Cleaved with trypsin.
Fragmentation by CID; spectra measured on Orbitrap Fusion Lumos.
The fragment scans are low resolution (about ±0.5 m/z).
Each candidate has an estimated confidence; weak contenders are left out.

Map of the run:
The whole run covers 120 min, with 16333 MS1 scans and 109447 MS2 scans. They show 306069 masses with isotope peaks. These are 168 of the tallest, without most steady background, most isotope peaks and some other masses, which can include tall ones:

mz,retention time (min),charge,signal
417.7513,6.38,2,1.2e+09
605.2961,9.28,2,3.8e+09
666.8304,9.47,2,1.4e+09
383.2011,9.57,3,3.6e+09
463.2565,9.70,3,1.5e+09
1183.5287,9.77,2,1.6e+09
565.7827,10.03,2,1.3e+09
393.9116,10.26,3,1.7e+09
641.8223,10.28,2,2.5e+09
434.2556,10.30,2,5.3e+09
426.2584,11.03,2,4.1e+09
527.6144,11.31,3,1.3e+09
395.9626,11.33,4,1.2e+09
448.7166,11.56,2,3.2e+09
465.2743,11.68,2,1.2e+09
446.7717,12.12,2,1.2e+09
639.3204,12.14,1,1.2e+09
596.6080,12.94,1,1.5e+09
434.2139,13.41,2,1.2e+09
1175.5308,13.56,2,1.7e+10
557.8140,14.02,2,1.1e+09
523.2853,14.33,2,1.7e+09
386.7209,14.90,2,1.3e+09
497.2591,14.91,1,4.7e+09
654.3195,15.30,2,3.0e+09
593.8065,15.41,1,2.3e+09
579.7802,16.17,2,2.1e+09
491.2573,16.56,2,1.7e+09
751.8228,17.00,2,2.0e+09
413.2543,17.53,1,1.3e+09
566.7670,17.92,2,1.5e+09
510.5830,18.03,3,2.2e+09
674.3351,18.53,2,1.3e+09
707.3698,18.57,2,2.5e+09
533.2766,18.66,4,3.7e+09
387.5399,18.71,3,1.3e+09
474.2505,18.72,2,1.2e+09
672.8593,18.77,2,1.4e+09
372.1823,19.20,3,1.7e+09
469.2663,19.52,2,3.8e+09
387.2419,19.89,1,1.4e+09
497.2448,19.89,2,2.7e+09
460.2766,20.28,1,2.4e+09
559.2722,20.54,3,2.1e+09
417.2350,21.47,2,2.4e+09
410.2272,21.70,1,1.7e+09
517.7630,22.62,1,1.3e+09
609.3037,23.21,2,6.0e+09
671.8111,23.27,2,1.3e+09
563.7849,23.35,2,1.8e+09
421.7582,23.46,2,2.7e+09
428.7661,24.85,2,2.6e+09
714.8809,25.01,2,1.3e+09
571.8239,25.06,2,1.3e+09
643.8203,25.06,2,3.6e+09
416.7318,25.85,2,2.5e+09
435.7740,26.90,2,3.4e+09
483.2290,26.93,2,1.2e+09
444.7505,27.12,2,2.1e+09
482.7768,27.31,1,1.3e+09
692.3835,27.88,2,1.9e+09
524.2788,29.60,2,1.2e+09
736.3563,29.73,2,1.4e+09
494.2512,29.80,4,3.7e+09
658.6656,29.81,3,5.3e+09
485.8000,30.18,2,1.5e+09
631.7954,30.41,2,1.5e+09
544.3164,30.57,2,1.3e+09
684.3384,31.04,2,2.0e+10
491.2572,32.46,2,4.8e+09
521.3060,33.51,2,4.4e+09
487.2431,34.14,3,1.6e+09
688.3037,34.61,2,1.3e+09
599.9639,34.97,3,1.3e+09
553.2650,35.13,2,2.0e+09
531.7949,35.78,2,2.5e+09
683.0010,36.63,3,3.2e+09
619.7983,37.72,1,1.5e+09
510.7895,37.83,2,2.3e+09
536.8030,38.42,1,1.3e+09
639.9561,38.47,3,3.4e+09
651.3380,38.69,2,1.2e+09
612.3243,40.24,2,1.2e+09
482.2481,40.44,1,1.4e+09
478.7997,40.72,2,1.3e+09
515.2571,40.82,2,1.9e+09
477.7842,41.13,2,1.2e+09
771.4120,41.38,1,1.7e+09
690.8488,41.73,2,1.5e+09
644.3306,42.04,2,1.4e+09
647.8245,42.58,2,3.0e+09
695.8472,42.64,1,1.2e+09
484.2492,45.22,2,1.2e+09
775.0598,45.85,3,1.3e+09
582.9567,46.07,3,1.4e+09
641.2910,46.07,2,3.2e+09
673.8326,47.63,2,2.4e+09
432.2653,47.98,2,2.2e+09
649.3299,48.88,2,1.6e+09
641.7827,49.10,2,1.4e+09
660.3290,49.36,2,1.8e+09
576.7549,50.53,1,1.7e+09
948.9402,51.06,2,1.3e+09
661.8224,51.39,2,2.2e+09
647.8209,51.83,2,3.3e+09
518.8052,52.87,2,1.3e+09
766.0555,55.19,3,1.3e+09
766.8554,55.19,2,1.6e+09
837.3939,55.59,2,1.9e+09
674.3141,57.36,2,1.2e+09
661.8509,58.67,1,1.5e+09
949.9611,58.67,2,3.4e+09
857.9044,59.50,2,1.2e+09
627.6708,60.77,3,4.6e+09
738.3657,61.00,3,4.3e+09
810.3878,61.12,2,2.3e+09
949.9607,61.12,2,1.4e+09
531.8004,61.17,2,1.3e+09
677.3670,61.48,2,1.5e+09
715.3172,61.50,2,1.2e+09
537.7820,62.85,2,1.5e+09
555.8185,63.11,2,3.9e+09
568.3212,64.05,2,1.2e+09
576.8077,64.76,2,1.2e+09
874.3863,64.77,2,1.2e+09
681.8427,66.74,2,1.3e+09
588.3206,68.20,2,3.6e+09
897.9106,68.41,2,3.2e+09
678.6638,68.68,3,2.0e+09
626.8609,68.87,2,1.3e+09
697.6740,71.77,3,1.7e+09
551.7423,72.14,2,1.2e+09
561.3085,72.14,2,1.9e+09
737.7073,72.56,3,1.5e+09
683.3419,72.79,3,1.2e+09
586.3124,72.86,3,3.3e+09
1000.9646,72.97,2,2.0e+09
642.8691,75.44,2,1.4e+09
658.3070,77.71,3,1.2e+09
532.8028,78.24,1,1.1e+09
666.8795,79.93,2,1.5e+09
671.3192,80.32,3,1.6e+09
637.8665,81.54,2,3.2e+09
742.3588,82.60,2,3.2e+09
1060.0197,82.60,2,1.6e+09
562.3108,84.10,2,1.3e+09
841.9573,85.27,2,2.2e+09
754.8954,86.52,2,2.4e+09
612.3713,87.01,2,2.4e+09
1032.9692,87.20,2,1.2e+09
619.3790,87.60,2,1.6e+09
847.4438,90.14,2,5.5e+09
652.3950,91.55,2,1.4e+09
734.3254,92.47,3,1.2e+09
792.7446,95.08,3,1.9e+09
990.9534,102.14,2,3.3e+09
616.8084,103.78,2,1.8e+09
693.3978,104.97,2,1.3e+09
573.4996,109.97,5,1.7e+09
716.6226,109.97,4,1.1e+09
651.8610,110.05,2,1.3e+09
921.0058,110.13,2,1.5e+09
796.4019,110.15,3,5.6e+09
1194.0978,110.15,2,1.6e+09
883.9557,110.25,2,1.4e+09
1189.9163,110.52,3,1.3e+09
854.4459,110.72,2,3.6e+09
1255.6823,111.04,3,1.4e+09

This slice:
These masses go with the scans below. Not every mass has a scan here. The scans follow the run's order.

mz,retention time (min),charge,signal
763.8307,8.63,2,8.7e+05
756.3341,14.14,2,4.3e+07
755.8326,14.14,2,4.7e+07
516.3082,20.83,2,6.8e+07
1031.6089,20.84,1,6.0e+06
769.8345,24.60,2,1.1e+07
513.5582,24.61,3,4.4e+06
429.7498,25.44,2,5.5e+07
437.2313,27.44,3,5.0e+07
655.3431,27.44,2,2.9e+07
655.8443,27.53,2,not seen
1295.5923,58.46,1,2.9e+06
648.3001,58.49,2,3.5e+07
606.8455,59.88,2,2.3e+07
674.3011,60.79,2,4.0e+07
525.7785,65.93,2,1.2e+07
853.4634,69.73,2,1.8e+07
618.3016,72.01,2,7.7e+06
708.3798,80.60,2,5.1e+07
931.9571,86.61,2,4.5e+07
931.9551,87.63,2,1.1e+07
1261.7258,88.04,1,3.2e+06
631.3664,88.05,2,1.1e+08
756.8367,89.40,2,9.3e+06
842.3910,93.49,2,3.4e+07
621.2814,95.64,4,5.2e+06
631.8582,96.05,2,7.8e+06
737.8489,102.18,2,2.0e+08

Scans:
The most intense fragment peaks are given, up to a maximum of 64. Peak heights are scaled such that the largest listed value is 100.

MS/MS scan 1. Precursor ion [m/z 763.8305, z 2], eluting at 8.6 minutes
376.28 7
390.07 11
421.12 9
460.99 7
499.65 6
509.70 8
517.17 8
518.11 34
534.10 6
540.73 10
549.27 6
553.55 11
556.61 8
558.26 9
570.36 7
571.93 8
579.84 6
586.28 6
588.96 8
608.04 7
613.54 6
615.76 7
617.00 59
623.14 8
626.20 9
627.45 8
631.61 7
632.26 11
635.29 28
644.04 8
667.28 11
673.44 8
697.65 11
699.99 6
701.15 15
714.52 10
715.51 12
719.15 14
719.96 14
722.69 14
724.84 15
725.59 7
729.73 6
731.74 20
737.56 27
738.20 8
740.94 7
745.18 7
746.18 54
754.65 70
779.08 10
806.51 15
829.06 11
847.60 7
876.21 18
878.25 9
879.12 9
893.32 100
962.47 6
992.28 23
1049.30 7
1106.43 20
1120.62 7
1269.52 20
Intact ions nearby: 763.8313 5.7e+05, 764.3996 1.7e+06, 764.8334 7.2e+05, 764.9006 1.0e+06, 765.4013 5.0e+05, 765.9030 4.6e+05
Labelled peaks: 632.26 (y6), 893.32 (y8), 1106.43 (y10), 1269.52 (y11), 635.29 (y11++), 699.99 (y12++), 421.12 (b3), 517.17 (b4-H2O), 878.25 (b7-NH3), 1049.30 (b9-NH3), 390.07 (y3 or y7++), 518.11 (y5 or b4-NH3), 992.28 (b8-NH3 or y9), 754.65 (prec-H2O++)
Candidates:
  QEYNVNM(ox)NGANEK	99%

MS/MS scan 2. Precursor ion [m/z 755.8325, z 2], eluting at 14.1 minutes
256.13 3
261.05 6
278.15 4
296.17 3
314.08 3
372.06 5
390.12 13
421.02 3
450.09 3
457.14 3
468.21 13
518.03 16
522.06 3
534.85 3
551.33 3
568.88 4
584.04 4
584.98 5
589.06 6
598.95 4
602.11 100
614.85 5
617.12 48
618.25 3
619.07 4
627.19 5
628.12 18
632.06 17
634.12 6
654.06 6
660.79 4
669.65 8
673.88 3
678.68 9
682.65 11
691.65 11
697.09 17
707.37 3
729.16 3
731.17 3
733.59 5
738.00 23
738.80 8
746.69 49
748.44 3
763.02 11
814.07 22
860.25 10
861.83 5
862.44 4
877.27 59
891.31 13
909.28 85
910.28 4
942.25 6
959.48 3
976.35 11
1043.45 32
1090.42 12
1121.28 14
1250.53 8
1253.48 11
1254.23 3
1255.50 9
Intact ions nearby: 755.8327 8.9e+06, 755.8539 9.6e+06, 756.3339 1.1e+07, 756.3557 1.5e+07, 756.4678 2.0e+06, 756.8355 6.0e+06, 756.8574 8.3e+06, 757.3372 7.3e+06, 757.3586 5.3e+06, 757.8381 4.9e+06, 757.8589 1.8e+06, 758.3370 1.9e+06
Compared with scan 1, this peptide measures about 16.00 Da lighter. Shared peaks include that scan's b3 and y6. Shifted by that mass, divided by the ion's charge: that scan's y8 to 877.27, y10 to 1090.42, y11 to 1253.48, y11++ to 627.19, y12++ to 691.65.
Labelled peaks: 390.12 (y3), 632.06 (y6), 877.27 (y8), 976.35 (y9), 1090.42 (y10), 1253.48 (y11), 627.19 (y11++), 691.65 (y12++), 421.02 (b3), 634.12 (b5), 1121.28 (b10), 372.06 (y3-H2O), 860.25 (y8-NH3), 617.12 (b5-NH3), 731.17 (b6-NH3), 518.03 (b4-NH3 or y5), 746.69 (prec-H2O++), 618.25 (b5-NH3 M+1)
Candidates:
  QEYNVNMNGANEK	99%

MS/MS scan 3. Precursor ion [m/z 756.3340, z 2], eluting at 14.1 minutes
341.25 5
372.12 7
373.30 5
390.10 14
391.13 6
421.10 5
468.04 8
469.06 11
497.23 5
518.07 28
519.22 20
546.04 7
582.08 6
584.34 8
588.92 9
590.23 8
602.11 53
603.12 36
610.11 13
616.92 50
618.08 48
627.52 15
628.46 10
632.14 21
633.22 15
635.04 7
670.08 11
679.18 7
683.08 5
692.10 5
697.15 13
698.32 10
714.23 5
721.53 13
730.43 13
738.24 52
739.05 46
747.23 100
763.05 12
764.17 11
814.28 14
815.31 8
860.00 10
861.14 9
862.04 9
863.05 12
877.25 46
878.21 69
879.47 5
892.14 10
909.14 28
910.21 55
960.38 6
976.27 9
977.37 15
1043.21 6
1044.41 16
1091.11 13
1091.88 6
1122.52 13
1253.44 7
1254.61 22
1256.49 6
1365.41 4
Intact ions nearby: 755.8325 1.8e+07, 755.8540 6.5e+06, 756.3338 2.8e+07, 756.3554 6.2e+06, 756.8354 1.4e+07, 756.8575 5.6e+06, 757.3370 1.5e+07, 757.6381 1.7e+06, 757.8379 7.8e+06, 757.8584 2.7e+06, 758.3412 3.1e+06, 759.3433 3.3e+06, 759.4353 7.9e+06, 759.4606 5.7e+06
Labelled peaks: 390.10 (y3), 878.21 (y8), 977.37 (y9), 1254.61 (y11), 421.10 (b3), 879.47 (b7), 1122.52 (b10), 372.12 (y3-H2O), 960.38 (y9-NH3), 976.27 (b8-H2O), 518.07 (y5 or b4-NH3), 747.23 (prec-H2O++)
Candidates:
  QEYNVNMN(deam)GANEK	45%
  QEYNVNMNGAN(deam)EK	20%
  QEYNVNMNGANEK picked at isotope +1	15%
  QEYN(deam)VNMNGANEK	10%

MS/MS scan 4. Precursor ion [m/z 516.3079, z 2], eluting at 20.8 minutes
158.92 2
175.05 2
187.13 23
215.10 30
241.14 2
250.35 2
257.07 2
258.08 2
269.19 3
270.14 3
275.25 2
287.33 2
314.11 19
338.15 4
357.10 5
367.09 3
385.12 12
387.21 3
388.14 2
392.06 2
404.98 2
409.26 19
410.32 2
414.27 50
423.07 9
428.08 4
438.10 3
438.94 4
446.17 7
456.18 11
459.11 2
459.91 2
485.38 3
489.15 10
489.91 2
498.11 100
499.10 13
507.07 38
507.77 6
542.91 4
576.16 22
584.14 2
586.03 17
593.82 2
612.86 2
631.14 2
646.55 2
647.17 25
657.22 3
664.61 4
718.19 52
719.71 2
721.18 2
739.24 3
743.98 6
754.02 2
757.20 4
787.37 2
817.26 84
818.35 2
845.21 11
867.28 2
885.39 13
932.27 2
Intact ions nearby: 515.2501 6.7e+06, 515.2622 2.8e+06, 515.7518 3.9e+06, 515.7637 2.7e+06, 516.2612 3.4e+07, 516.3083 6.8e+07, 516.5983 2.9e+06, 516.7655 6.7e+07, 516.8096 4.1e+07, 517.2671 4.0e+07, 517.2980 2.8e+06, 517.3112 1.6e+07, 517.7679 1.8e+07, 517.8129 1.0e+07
Labelled peaks: 388.14 (y3), 489.15 (y4), 576.16 (y5), 647.17 (y6), 718.19 (y7), 817.26 (y8), 409.26 (y8++), 215.10 (b2), 314.11 (b3), 385.12 (b4), 456.18 (b5), 757.20 (b8), 885.39 (b9), 258.08 (y2-NH3), 367.09 (b4-H2O), 438.10 (b5-H2O), 739.24 (b8-H2O), 867.28 (b9-H2O), 187.13 (a2), 357.10 (a4), 428.08 (a5), 507.07 (prec-H2O++), 818.35 (y8 M+1)
Candidates:
  TLVAASTLQK	99%

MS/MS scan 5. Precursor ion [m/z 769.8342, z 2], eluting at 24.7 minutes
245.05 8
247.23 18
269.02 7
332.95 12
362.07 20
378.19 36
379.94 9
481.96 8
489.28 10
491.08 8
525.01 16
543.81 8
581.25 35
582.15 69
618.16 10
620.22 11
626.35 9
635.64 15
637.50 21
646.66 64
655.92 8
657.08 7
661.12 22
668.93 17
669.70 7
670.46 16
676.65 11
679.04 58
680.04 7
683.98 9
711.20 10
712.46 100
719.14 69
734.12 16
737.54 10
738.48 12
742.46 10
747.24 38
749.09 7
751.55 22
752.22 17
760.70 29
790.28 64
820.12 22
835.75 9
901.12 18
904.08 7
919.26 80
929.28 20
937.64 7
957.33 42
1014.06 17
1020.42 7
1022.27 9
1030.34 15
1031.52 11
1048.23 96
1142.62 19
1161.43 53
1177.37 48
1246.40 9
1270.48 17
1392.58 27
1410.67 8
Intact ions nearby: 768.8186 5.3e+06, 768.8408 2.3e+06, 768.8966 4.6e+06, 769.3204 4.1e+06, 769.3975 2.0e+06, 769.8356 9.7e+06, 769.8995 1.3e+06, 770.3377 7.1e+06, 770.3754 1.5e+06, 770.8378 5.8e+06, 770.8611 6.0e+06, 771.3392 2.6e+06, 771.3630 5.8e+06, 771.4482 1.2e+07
Labelled peaks: 362.07 (y3), 525.01 (y4), 582.15 (y5), 719.14 (y6), 790.28 (y7), 919.26 (y8), 1048.23 (y9), 1161.43 (y10), 581.25 (y10++), 646.66 (y11++), 712.46 (y12++), 378.19 (b3), 491.08 (b4), 620.22 (b5), 749.09 (b6), 820.12 (b7), 957.33 (b8), 1177.37 (b10), 1392.58 (b12), 1030.34 (y9-H2O), 1246.40 (b11-H2O), 929.28 (a8), 760.70 (prec-H2O++), 1031.52 (y9-H2O M+1)
Candidates:
  DMMLEEAHGYSQK	99%

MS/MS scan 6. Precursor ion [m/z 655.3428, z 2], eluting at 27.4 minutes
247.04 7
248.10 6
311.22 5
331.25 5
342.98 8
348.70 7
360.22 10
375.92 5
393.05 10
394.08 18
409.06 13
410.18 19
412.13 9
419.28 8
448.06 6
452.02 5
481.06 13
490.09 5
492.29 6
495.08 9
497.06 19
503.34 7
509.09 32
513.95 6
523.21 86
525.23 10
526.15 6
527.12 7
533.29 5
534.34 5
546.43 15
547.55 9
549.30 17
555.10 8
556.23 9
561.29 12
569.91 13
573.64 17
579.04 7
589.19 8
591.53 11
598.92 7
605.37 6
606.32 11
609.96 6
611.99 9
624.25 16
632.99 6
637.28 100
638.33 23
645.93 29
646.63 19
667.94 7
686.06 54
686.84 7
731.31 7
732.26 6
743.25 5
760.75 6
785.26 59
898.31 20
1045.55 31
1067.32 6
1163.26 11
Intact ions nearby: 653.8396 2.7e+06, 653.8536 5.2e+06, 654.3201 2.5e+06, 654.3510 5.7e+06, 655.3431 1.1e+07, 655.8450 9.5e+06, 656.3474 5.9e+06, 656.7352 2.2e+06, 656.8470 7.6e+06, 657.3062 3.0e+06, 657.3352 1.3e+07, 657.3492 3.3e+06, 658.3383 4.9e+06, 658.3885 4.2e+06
Labelled peaks: 448.06 (y4), 549.30 (y5), 686.06 (y6), 785.26 (y7), 393.05 (y7++), 898.31 (y8), 1045.55 (y9), 523.21 (y9++), 412.13 (b3), 525.23 (b4), 624.25 (b5), 1163.26 (b10), 247.04 (b2-H2O), 394.08 (b3-H2O), 606.32 (b5-H2O), 743.25 (b6-H2O), 497.06 (a4)
Candidates:
  YTFLVHTEATK	99%

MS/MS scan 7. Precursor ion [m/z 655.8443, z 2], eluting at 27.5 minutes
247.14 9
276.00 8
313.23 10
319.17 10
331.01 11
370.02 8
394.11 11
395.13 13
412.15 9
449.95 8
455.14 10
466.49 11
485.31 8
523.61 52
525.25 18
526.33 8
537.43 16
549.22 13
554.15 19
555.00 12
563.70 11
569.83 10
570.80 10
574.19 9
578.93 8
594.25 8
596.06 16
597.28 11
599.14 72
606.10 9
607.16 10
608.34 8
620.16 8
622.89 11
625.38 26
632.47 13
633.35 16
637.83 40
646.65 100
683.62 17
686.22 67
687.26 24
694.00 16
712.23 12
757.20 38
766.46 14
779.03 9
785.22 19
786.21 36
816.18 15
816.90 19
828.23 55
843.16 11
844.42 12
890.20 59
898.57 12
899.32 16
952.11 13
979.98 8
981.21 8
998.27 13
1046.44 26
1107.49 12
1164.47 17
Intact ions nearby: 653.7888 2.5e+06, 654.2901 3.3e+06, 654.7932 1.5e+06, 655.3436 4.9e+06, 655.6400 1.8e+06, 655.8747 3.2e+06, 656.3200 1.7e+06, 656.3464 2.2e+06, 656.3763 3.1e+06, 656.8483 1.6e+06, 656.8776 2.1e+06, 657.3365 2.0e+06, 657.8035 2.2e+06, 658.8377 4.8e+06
Labelled peaks: 319.17 (y3), 549.22 (y5), 686.22 (y6), 785.22 (y7), 898.57 (y8), 449.95 (y8++), 523.61 (y9++), 412.15 (b3), 525.25 (b4), 247.14 (b2-H2O), 394.11 (b3-H2O), 844.42 (b7-H2O), 646.65 (prec-H2O++), 526.33 (b4 M+1), 687.26 (y6 M+1)
Candidates:
  YTFLVHTEATK picked at isotope +1	99%

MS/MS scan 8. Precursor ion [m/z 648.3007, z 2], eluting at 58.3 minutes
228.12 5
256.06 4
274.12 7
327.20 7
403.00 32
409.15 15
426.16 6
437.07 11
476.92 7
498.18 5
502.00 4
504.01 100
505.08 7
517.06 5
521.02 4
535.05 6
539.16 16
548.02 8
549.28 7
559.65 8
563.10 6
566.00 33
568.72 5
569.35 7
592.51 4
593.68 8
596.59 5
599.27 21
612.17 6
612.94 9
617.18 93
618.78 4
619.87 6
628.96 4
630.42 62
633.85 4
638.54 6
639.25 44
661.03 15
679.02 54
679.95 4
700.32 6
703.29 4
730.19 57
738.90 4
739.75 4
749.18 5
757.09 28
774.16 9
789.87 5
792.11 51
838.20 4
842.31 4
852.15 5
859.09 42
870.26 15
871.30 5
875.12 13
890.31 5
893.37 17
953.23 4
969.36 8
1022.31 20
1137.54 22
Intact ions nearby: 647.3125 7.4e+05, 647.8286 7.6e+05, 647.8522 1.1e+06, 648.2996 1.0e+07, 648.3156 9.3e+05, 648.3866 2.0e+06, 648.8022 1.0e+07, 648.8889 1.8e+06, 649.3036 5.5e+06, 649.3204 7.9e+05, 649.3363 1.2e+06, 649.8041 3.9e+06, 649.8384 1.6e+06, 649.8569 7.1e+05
Labelled peaks: 403.00 (y2), 504.01 (y3), 617.18 (y4), 730.19 (y5), 859.09 (y6), 1022.31 (y7), 1137.54 (y8), 612.94 (y9++), 274.12 (b3), 437.07 (b4), 566.00 (b5), 679.02 (b6), 792.11 (b7), 893.37 (b8), 842.31 (y6-NH3), 256.06 (b3-H2O), 548.02 (b5-H2O), 661.03 (b6-H2O), 774.16 (b7-H2O), 875.12 (b8-H2O), 409.15 (a4), 639.25 (prec-H2O++), 505.08 (y3 M+1), 679.95 (b6 M+1)
Candidates:
  ASDYEILTC(nem)R	99%

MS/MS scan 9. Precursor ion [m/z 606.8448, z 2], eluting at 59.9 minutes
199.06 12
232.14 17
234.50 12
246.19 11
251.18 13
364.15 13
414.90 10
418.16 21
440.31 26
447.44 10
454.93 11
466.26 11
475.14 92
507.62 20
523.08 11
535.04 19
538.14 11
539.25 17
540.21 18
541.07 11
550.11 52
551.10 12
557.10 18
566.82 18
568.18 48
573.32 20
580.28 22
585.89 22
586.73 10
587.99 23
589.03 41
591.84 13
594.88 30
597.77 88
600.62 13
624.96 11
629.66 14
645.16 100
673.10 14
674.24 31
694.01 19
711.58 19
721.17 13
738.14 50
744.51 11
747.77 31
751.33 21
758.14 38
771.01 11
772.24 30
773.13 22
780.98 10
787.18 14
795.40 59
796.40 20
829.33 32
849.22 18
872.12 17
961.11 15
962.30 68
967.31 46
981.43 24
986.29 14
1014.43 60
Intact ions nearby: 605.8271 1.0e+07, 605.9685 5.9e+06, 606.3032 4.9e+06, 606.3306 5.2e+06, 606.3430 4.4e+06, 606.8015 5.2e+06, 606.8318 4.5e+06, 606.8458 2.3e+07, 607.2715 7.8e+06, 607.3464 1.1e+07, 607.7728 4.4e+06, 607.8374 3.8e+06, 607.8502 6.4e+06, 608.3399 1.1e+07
Labelled peaks: 232.14 (y2), 418.16 (y3), 475.14 (y4), 645.16 (y6), 758.14 (y7), 829.33 (y8), 1014.43 (y10), 507.62 (y10++), 199.06 (b2), 568.18 (b6), 795.40 (b9), 981.43 (b10), 597.77 (prec-H2O++), 796.40 (b9 M+1)
Candidates:
  VVGQALGIGWGR	99%

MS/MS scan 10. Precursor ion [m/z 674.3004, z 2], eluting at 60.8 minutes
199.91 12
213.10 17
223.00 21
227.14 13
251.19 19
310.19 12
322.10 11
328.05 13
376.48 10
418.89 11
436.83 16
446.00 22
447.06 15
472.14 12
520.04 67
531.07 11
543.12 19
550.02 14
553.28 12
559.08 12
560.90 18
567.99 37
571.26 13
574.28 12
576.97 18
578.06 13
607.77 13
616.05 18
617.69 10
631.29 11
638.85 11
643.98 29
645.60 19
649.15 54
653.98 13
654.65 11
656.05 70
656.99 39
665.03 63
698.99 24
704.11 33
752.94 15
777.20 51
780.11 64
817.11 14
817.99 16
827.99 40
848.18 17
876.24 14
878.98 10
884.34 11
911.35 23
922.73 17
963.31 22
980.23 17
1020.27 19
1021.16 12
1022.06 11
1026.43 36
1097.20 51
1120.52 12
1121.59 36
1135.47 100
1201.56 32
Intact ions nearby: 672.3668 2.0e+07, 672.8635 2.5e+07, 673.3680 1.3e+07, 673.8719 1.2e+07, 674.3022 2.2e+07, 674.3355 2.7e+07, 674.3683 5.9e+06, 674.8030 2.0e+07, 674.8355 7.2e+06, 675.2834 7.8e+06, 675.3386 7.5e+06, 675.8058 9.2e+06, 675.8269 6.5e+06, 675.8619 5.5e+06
Labelled peaks: 310.19 (y2), 520.04 (y4), 649.15 (y5), 780.11 (y6), 911.35 (y7), 1026.43 (y8), 1097.20 (y9), 322.10 (b3), 436.83 (b4), 567.99 (b5), 698.99 (b6), 827.99 (b7), 418.89 (b4-H2O), 550.02 (b5-H2O), 1020.27 (b9-H2O), 223.00 (a2), 665.03 (prec-H2O++), 1021.16 (b9-H2O M+1)
Candidates:
  SYADMMEPIYK	99%

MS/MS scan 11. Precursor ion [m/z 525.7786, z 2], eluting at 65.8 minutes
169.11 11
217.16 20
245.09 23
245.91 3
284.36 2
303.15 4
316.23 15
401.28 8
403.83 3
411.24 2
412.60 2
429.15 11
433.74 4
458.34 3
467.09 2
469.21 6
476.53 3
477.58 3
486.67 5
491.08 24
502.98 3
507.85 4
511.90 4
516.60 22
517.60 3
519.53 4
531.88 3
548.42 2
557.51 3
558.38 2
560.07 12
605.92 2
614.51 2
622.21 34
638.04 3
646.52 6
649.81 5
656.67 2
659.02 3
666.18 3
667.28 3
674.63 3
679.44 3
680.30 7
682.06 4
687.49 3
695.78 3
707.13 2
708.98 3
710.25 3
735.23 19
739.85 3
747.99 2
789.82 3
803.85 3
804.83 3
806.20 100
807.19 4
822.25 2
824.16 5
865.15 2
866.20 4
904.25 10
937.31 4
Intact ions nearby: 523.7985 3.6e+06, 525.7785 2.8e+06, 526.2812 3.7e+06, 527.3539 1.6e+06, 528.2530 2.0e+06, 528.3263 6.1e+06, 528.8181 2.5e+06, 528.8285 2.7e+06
Labelled peaks: 303.15 (y3), 491.08 (y5), 622.21 (y6), 735.23 (y7), 806.20 (y8), 937.31 (y9), 245.09 (b2), 316.23 (b3), 429.15 (b4), 560.07 (b5), 904.25 (b9), 411.24 (b4-H2O), 217.16 (a2), 516.60 (prec-H2O++), 807.19 (y8 M+1)
Candidates:
  LMAIMGMGVK	99%

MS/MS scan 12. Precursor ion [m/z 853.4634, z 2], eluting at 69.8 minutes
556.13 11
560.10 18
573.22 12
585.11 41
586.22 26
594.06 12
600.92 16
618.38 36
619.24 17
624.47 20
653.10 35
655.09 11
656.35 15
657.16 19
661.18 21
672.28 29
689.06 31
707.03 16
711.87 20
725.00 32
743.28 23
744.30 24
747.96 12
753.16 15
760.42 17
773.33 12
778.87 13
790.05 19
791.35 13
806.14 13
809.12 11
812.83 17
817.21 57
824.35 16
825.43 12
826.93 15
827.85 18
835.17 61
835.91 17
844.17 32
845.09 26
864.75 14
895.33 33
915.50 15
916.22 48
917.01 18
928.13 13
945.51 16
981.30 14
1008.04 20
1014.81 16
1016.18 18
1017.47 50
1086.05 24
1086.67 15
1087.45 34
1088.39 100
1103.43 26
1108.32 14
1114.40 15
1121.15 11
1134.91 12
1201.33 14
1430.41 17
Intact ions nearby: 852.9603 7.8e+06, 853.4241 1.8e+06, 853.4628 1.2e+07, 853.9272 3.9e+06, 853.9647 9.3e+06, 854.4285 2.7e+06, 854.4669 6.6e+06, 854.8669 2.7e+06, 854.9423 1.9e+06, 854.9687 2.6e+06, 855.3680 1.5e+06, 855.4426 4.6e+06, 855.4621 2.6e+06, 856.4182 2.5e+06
Labelled peaks: 560.10 (y6), 661.18 (y7), 817.21 (y9), 916.22 (y10), 657.16 (y14++), 790.05 (b7), 1430.41 (b15), 844.17 (prec-H2O++)
Candidates:
  TQYNIAVVGVTGAVGTR	60%
  something unlisted	40%

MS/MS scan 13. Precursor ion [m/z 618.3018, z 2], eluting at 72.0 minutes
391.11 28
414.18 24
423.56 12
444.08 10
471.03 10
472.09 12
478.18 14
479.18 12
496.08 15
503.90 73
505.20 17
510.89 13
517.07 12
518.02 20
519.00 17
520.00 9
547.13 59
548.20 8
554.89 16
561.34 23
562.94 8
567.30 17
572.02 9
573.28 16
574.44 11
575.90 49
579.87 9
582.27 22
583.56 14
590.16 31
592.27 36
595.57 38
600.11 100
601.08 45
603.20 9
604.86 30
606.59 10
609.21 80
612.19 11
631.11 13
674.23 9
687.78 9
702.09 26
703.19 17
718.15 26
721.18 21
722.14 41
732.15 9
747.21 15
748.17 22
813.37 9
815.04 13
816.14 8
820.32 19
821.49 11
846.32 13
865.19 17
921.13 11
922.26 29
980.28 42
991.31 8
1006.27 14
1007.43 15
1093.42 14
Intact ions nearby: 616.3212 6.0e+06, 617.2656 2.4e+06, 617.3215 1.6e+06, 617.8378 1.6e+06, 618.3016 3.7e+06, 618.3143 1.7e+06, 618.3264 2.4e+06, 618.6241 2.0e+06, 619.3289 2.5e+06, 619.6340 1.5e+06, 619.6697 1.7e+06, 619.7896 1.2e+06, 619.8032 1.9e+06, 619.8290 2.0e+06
Labelled peaks: 503.90 (y3), 718.15 (y5), 865.19 (y6), 980.28 (y7), 1093.42 (y8), 547.13 (y8++), 518.02 (b5), 631.11 (b6), 732.15 (b7), 609.21 (prec-H2O++)
Candidates:
  AAIDFITC(nem)EK	75%
  something unlisted	25%

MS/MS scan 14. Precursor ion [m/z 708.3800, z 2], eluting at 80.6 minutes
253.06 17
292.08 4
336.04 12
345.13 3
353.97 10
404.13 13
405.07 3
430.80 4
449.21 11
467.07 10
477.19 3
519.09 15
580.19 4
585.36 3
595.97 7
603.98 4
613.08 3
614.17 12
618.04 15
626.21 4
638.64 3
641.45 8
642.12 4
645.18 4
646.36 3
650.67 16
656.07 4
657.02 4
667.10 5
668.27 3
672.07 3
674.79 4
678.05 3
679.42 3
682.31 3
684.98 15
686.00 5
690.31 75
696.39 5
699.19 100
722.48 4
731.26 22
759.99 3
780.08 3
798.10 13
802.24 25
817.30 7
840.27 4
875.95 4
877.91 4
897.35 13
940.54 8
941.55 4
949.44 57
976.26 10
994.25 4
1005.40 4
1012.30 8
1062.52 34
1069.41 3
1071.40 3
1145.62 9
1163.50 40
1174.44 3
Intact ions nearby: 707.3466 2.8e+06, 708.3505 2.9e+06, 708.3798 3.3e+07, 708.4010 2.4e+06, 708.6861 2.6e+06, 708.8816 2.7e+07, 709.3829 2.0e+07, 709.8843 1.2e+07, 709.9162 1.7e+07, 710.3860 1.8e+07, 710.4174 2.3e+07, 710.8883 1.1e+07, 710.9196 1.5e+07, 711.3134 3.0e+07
Labelled peaks: 404.13 (y4), 519.09 (y5), 731.26 (y7), 802.24 (y8), 949.44 (y9), 1062.52 (y10), 1163.50 (y11), 650.67 (y12++), 253.06 (b2), 353.97 (b3), 467.07 (b4), 614.17 (b5), 897.35 (b8), 1012.30 (b9), 1069.41 (b10), 336.04 (b3-H2O), 667.10 (b6-H2O), 994.25 (b9-H2O), 449.21 (b8++ or b4-H2O), 699.19 (prec-H2O++), 405.07 (y4 M+1)
Candidates:
  DHTLFALVDGTVK	99%

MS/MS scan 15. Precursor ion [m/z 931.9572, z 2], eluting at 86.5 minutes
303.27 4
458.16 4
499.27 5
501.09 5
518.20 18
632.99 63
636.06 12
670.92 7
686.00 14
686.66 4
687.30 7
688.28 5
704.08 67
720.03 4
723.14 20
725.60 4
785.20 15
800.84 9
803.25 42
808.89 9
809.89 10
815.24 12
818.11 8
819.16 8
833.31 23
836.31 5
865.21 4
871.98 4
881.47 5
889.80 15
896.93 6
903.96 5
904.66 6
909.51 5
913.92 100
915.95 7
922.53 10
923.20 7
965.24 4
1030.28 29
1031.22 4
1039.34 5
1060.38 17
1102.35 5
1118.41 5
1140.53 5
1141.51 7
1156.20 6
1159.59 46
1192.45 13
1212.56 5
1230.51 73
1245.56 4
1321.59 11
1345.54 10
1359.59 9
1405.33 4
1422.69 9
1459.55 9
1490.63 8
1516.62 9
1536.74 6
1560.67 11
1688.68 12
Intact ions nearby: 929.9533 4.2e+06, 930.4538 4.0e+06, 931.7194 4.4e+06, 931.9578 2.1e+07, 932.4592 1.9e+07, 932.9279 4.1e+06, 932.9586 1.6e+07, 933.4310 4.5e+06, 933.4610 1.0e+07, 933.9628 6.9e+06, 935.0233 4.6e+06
Labelled peaks: 636.06 (y6), 723.14 (y7), 836.31 (y8), 1192.45 (y10), 1321.59 (y11), 1422.69 (y12), 1536.74 (y13), 1140.53 (b9), 1516.62 (b13), 1688.68 (b15), 881.47 (b7-H2O)
Candidates:
  INVNTEC(nem)QLSFAAATR	90%

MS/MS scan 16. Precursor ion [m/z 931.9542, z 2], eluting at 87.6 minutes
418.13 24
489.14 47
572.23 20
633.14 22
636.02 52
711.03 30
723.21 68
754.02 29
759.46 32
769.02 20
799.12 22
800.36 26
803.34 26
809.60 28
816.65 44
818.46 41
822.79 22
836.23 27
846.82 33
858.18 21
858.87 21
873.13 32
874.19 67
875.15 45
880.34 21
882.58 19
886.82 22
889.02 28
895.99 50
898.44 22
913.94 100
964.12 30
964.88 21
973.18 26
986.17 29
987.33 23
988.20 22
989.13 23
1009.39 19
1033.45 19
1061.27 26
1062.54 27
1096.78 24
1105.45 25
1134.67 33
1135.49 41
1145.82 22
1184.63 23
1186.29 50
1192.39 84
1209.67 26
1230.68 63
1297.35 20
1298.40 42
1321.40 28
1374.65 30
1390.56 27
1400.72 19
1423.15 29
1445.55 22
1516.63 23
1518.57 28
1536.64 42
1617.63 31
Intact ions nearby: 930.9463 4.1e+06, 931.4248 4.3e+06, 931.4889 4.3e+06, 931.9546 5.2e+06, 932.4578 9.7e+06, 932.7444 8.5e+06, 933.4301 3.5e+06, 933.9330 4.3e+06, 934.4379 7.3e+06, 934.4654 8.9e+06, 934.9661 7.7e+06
Same precursor as scan 15. Shared peaks include that scan's b13, y6, y7, y8, y10, y11 and y13.
Labelled peaks: 418.13 (y4), 489.14 (y5), 636.02 (y6), 723.21 (y7), 836.23 (y8), 964.12 (y9), 1192.39 (y10), 1321.40 (y11), 1536.64 (y13), 769.02 (y13++), 818.46 (y14++), 1374.65 (b11), 1445.55 (b12), 1516.63 (b13), 1518.57 (y13-H2O), 1009.39 (b8-H2O)
Candidates:
  INVNTEC(nem)QLSFAAATR	99%

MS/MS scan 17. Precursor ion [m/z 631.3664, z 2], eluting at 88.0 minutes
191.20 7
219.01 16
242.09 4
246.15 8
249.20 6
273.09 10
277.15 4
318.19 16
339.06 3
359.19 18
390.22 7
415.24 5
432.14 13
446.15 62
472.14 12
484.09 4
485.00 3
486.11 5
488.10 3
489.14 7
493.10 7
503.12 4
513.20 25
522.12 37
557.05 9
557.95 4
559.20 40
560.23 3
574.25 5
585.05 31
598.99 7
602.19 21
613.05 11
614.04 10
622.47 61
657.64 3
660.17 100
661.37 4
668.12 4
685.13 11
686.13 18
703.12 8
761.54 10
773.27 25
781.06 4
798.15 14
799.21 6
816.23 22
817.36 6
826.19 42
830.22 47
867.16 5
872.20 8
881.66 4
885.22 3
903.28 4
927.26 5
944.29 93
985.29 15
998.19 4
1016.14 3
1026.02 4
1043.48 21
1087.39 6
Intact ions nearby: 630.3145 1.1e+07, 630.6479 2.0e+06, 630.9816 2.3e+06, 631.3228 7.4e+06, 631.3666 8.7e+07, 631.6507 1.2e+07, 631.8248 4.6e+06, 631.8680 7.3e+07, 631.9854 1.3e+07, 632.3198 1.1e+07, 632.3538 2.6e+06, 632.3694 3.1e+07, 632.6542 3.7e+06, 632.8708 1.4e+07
Labelled peaks: 246.15 (y2), 359.19 (y3), 446.15 (y4), 559.20 (y5), 660.17 (y6), 773.27 (y7), 830.22 (y8), 944.29 (y9), 1043.48 (y10), 522.12 (y10++), 219.01 (b2), 318.19 (b3), 432.14 (b4), 489.14 (b5), 602.19 (b6), 703.12 (b7), 816.23 (b8), 903.28 (b9), 1087.39 (b11), 513.20 (y10-H2O++), 415.24 (b4-NH3), 472.14 (b5-NH3), 685.13 (b7-H2O), 686.13 (b7-NH3), 798.15 (b8-H2O), 885.22 (b9-H2O), 574.25 (a6), 622.47 (prec-H2O++), 560.23 (y5 M+1), 661.37 (y6 M+1), 817.36 (b8 M+1)
Candidates:
  FAVNGLTLSLAR	99%

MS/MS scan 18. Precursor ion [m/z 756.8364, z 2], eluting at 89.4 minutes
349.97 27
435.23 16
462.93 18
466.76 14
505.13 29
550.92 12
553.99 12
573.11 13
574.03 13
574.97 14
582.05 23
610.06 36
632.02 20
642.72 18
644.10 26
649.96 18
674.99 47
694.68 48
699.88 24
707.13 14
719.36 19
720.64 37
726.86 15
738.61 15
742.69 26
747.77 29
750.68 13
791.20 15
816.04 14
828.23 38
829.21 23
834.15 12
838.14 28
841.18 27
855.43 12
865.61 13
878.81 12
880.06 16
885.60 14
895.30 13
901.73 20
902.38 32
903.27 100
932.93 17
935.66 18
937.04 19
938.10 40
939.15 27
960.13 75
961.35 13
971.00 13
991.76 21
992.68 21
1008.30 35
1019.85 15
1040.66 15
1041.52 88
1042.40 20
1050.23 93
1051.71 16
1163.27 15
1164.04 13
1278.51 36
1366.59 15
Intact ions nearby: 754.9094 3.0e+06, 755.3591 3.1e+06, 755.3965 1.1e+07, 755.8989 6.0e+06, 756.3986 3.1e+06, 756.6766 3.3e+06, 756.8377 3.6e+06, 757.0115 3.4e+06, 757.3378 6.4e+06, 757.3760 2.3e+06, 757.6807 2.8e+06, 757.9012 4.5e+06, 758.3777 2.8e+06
Labelled peaks: 505.13 (y4), 674.99 (y6), 903.27 (y7), 1050.23 (y8), 1163.27 (y9), 1278.51 (y10), 349.97 (b3), 462.93 (b4), 610.06 (b5), 838.14 (b6), 895.30 (b7), 1008.30 (b8), 1366.59 (b11), 582.05 (a5 or y9++), 747.77 (prec-H2O++)
Candidates:
  AYDLFC(nem)GLDQDK	99%

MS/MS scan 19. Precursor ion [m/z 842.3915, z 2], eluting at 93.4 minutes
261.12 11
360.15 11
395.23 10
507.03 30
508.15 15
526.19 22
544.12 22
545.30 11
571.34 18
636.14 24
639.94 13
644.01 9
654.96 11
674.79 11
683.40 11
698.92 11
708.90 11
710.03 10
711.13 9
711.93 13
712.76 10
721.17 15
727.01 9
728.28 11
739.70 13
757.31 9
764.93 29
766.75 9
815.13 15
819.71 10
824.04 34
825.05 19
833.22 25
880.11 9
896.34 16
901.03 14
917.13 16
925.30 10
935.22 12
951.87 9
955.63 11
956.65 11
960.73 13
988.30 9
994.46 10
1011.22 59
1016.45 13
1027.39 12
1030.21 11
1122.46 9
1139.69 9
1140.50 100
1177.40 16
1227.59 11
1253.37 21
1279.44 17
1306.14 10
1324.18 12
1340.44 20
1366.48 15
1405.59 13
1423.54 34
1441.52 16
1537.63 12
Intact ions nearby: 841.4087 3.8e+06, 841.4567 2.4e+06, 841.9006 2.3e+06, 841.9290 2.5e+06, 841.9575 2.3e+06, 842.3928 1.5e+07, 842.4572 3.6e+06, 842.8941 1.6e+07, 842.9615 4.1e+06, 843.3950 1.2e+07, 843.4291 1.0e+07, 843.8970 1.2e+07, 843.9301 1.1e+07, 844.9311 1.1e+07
Labelled peaks: 261.12 (y2), 360.15 (y3), 507.03 (y4), 636.14 (y5), 896.34 (y7), 1011.22 (y8), 1140.50 (y9), 1253.37 (y10), 1340.44 (y11), 1441.52 (y12), 721.17 (y12++), 544.12 (b5), 1177.40 (b10), 1423.54 (b12), 526.19 (b5-H2O), 1030.21 (b9-H2O), 1405.59 (b12-H2O), 1537.63 (b13 or y13-NH3), 833.22 (prec-H2O++)
Candidates:
  ELTSLEDMEEFVNK	99%

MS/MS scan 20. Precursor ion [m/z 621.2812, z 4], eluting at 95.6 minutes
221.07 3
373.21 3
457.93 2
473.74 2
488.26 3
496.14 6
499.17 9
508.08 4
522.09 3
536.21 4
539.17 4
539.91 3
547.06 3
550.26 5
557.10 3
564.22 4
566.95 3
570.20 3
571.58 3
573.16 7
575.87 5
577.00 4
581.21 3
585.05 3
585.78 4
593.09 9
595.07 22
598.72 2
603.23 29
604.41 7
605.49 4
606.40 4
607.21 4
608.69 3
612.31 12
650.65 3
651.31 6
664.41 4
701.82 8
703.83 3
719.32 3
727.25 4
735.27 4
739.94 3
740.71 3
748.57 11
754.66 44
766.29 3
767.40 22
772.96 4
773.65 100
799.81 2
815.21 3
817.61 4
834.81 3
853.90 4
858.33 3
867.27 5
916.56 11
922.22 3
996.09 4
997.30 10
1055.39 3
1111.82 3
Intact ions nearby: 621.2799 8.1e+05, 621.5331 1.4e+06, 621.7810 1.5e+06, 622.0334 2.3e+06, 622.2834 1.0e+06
Labelled peaks: 373.21 (y3), 488.26 (y4), 651.31 (y5), 766.29 (y6), 867.27 (y7), 499.17 (y8++), 739.94 (y12++), 853.90 (y13++), 754.66 (y18+++), 773.65 (y19+++), 221.07 (b2), 916.56 (b15++), 1055.39 (b17++), 1111.82 (b18++)
Candidates:
  YGGTLFHC(nem)VHMDETDYDILK	99%

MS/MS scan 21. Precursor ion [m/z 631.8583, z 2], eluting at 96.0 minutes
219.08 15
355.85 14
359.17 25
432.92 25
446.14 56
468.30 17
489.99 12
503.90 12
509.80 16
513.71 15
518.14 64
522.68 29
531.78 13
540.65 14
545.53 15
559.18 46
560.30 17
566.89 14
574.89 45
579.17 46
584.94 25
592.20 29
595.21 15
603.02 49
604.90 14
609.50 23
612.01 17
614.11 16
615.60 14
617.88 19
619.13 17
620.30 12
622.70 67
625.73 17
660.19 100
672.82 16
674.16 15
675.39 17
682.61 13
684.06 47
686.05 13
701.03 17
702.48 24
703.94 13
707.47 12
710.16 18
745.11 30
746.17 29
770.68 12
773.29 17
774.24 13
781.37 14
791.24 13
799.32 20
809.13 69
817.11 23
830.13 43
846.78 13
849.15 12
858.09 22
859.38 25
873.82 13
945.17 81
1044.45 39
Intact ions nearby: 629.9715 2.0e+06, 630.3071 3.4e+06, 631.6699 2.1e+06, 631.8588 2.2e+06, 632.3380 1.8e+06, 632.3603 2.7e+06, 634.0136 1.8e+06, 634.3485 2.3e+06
Relative to scan 17, the neutral mass is about 0.98 Da heavier. Shared peaks include scan 17's b2, y3, y4, y5, y6, y7 and y8.
Labelled peaks: 359.17 (y3), 446.14 (y4), 559.18 (y5), 660.19 (y6), 773.29 (y7), 830.13 (y8), 945.17 (y9), 1044.45 (y10), 522.68 (y10++), 219.08 (b2), 432.92 (b4), 489.99 (b5), 603.02 (b6), 703.94 (b7), 817.11 (b8), 686.05 (b7-H2O), 622.70 (prec-H2O++), 560.30 (y5 M+1)
Candidates:
  FAVN(deam)GLTLSLAR	99%

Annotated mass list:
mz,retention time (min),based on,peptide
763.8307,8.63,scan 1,QEYNVNM(ox)NGANEK
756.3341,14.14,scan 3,QEYNVNMN(deam)GANEK (uncertain)
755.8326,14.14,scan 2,QEYNVNMNGANEK
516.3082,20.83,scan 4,TLVAASTLQK
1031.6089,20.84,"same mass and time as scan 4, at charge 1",TLVAASTLQK
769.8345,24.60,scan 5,DMMLEEAHGYSQK
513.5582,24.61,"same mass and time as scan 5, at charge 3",DMMLEEAHGYSQK
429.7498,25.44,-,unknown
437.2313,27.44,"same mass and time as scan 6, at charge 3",YTFLVHTEATK
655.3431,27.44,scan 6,YTFLVHTEATK
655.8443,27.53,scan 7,YTFLVHTEATK picked at isotope +1
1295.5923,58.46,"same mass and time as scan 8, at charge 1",ASDYEILTC(nem)R
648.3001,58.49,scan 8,ASDYEILTC(nem)R
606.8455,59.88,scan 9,VVGQALGIGWGR
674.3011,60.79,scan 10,SYADMMEPIYK
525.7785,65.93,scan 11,LMAIMGMGVK
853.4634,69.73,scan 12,TQYNIAVVGVTGAVGTR (uncertain)
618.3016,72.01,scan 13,AAIDFITC(nem)EK (uncertain)
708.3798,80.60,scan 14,DHTLFALVDGTVK
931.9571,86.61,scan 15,INVNTEC(nem)QLSFAAATR
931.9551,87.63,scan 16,INVNTEC(nem)QLSFAAATR
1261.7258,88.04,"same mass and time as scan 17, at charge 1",FAVNGLTLSLAR
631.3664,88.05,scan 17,FAVNGLTLSLAR
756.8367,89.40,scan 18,AYDLFC(nem)GLDQDK
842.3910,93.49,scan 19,ELTSLEDMEEFVNK
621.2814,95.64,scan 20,YGGTLFHC(nem)VHMDETDYDILK
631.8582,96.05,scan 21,FAVN(deam)GLTLSLAR
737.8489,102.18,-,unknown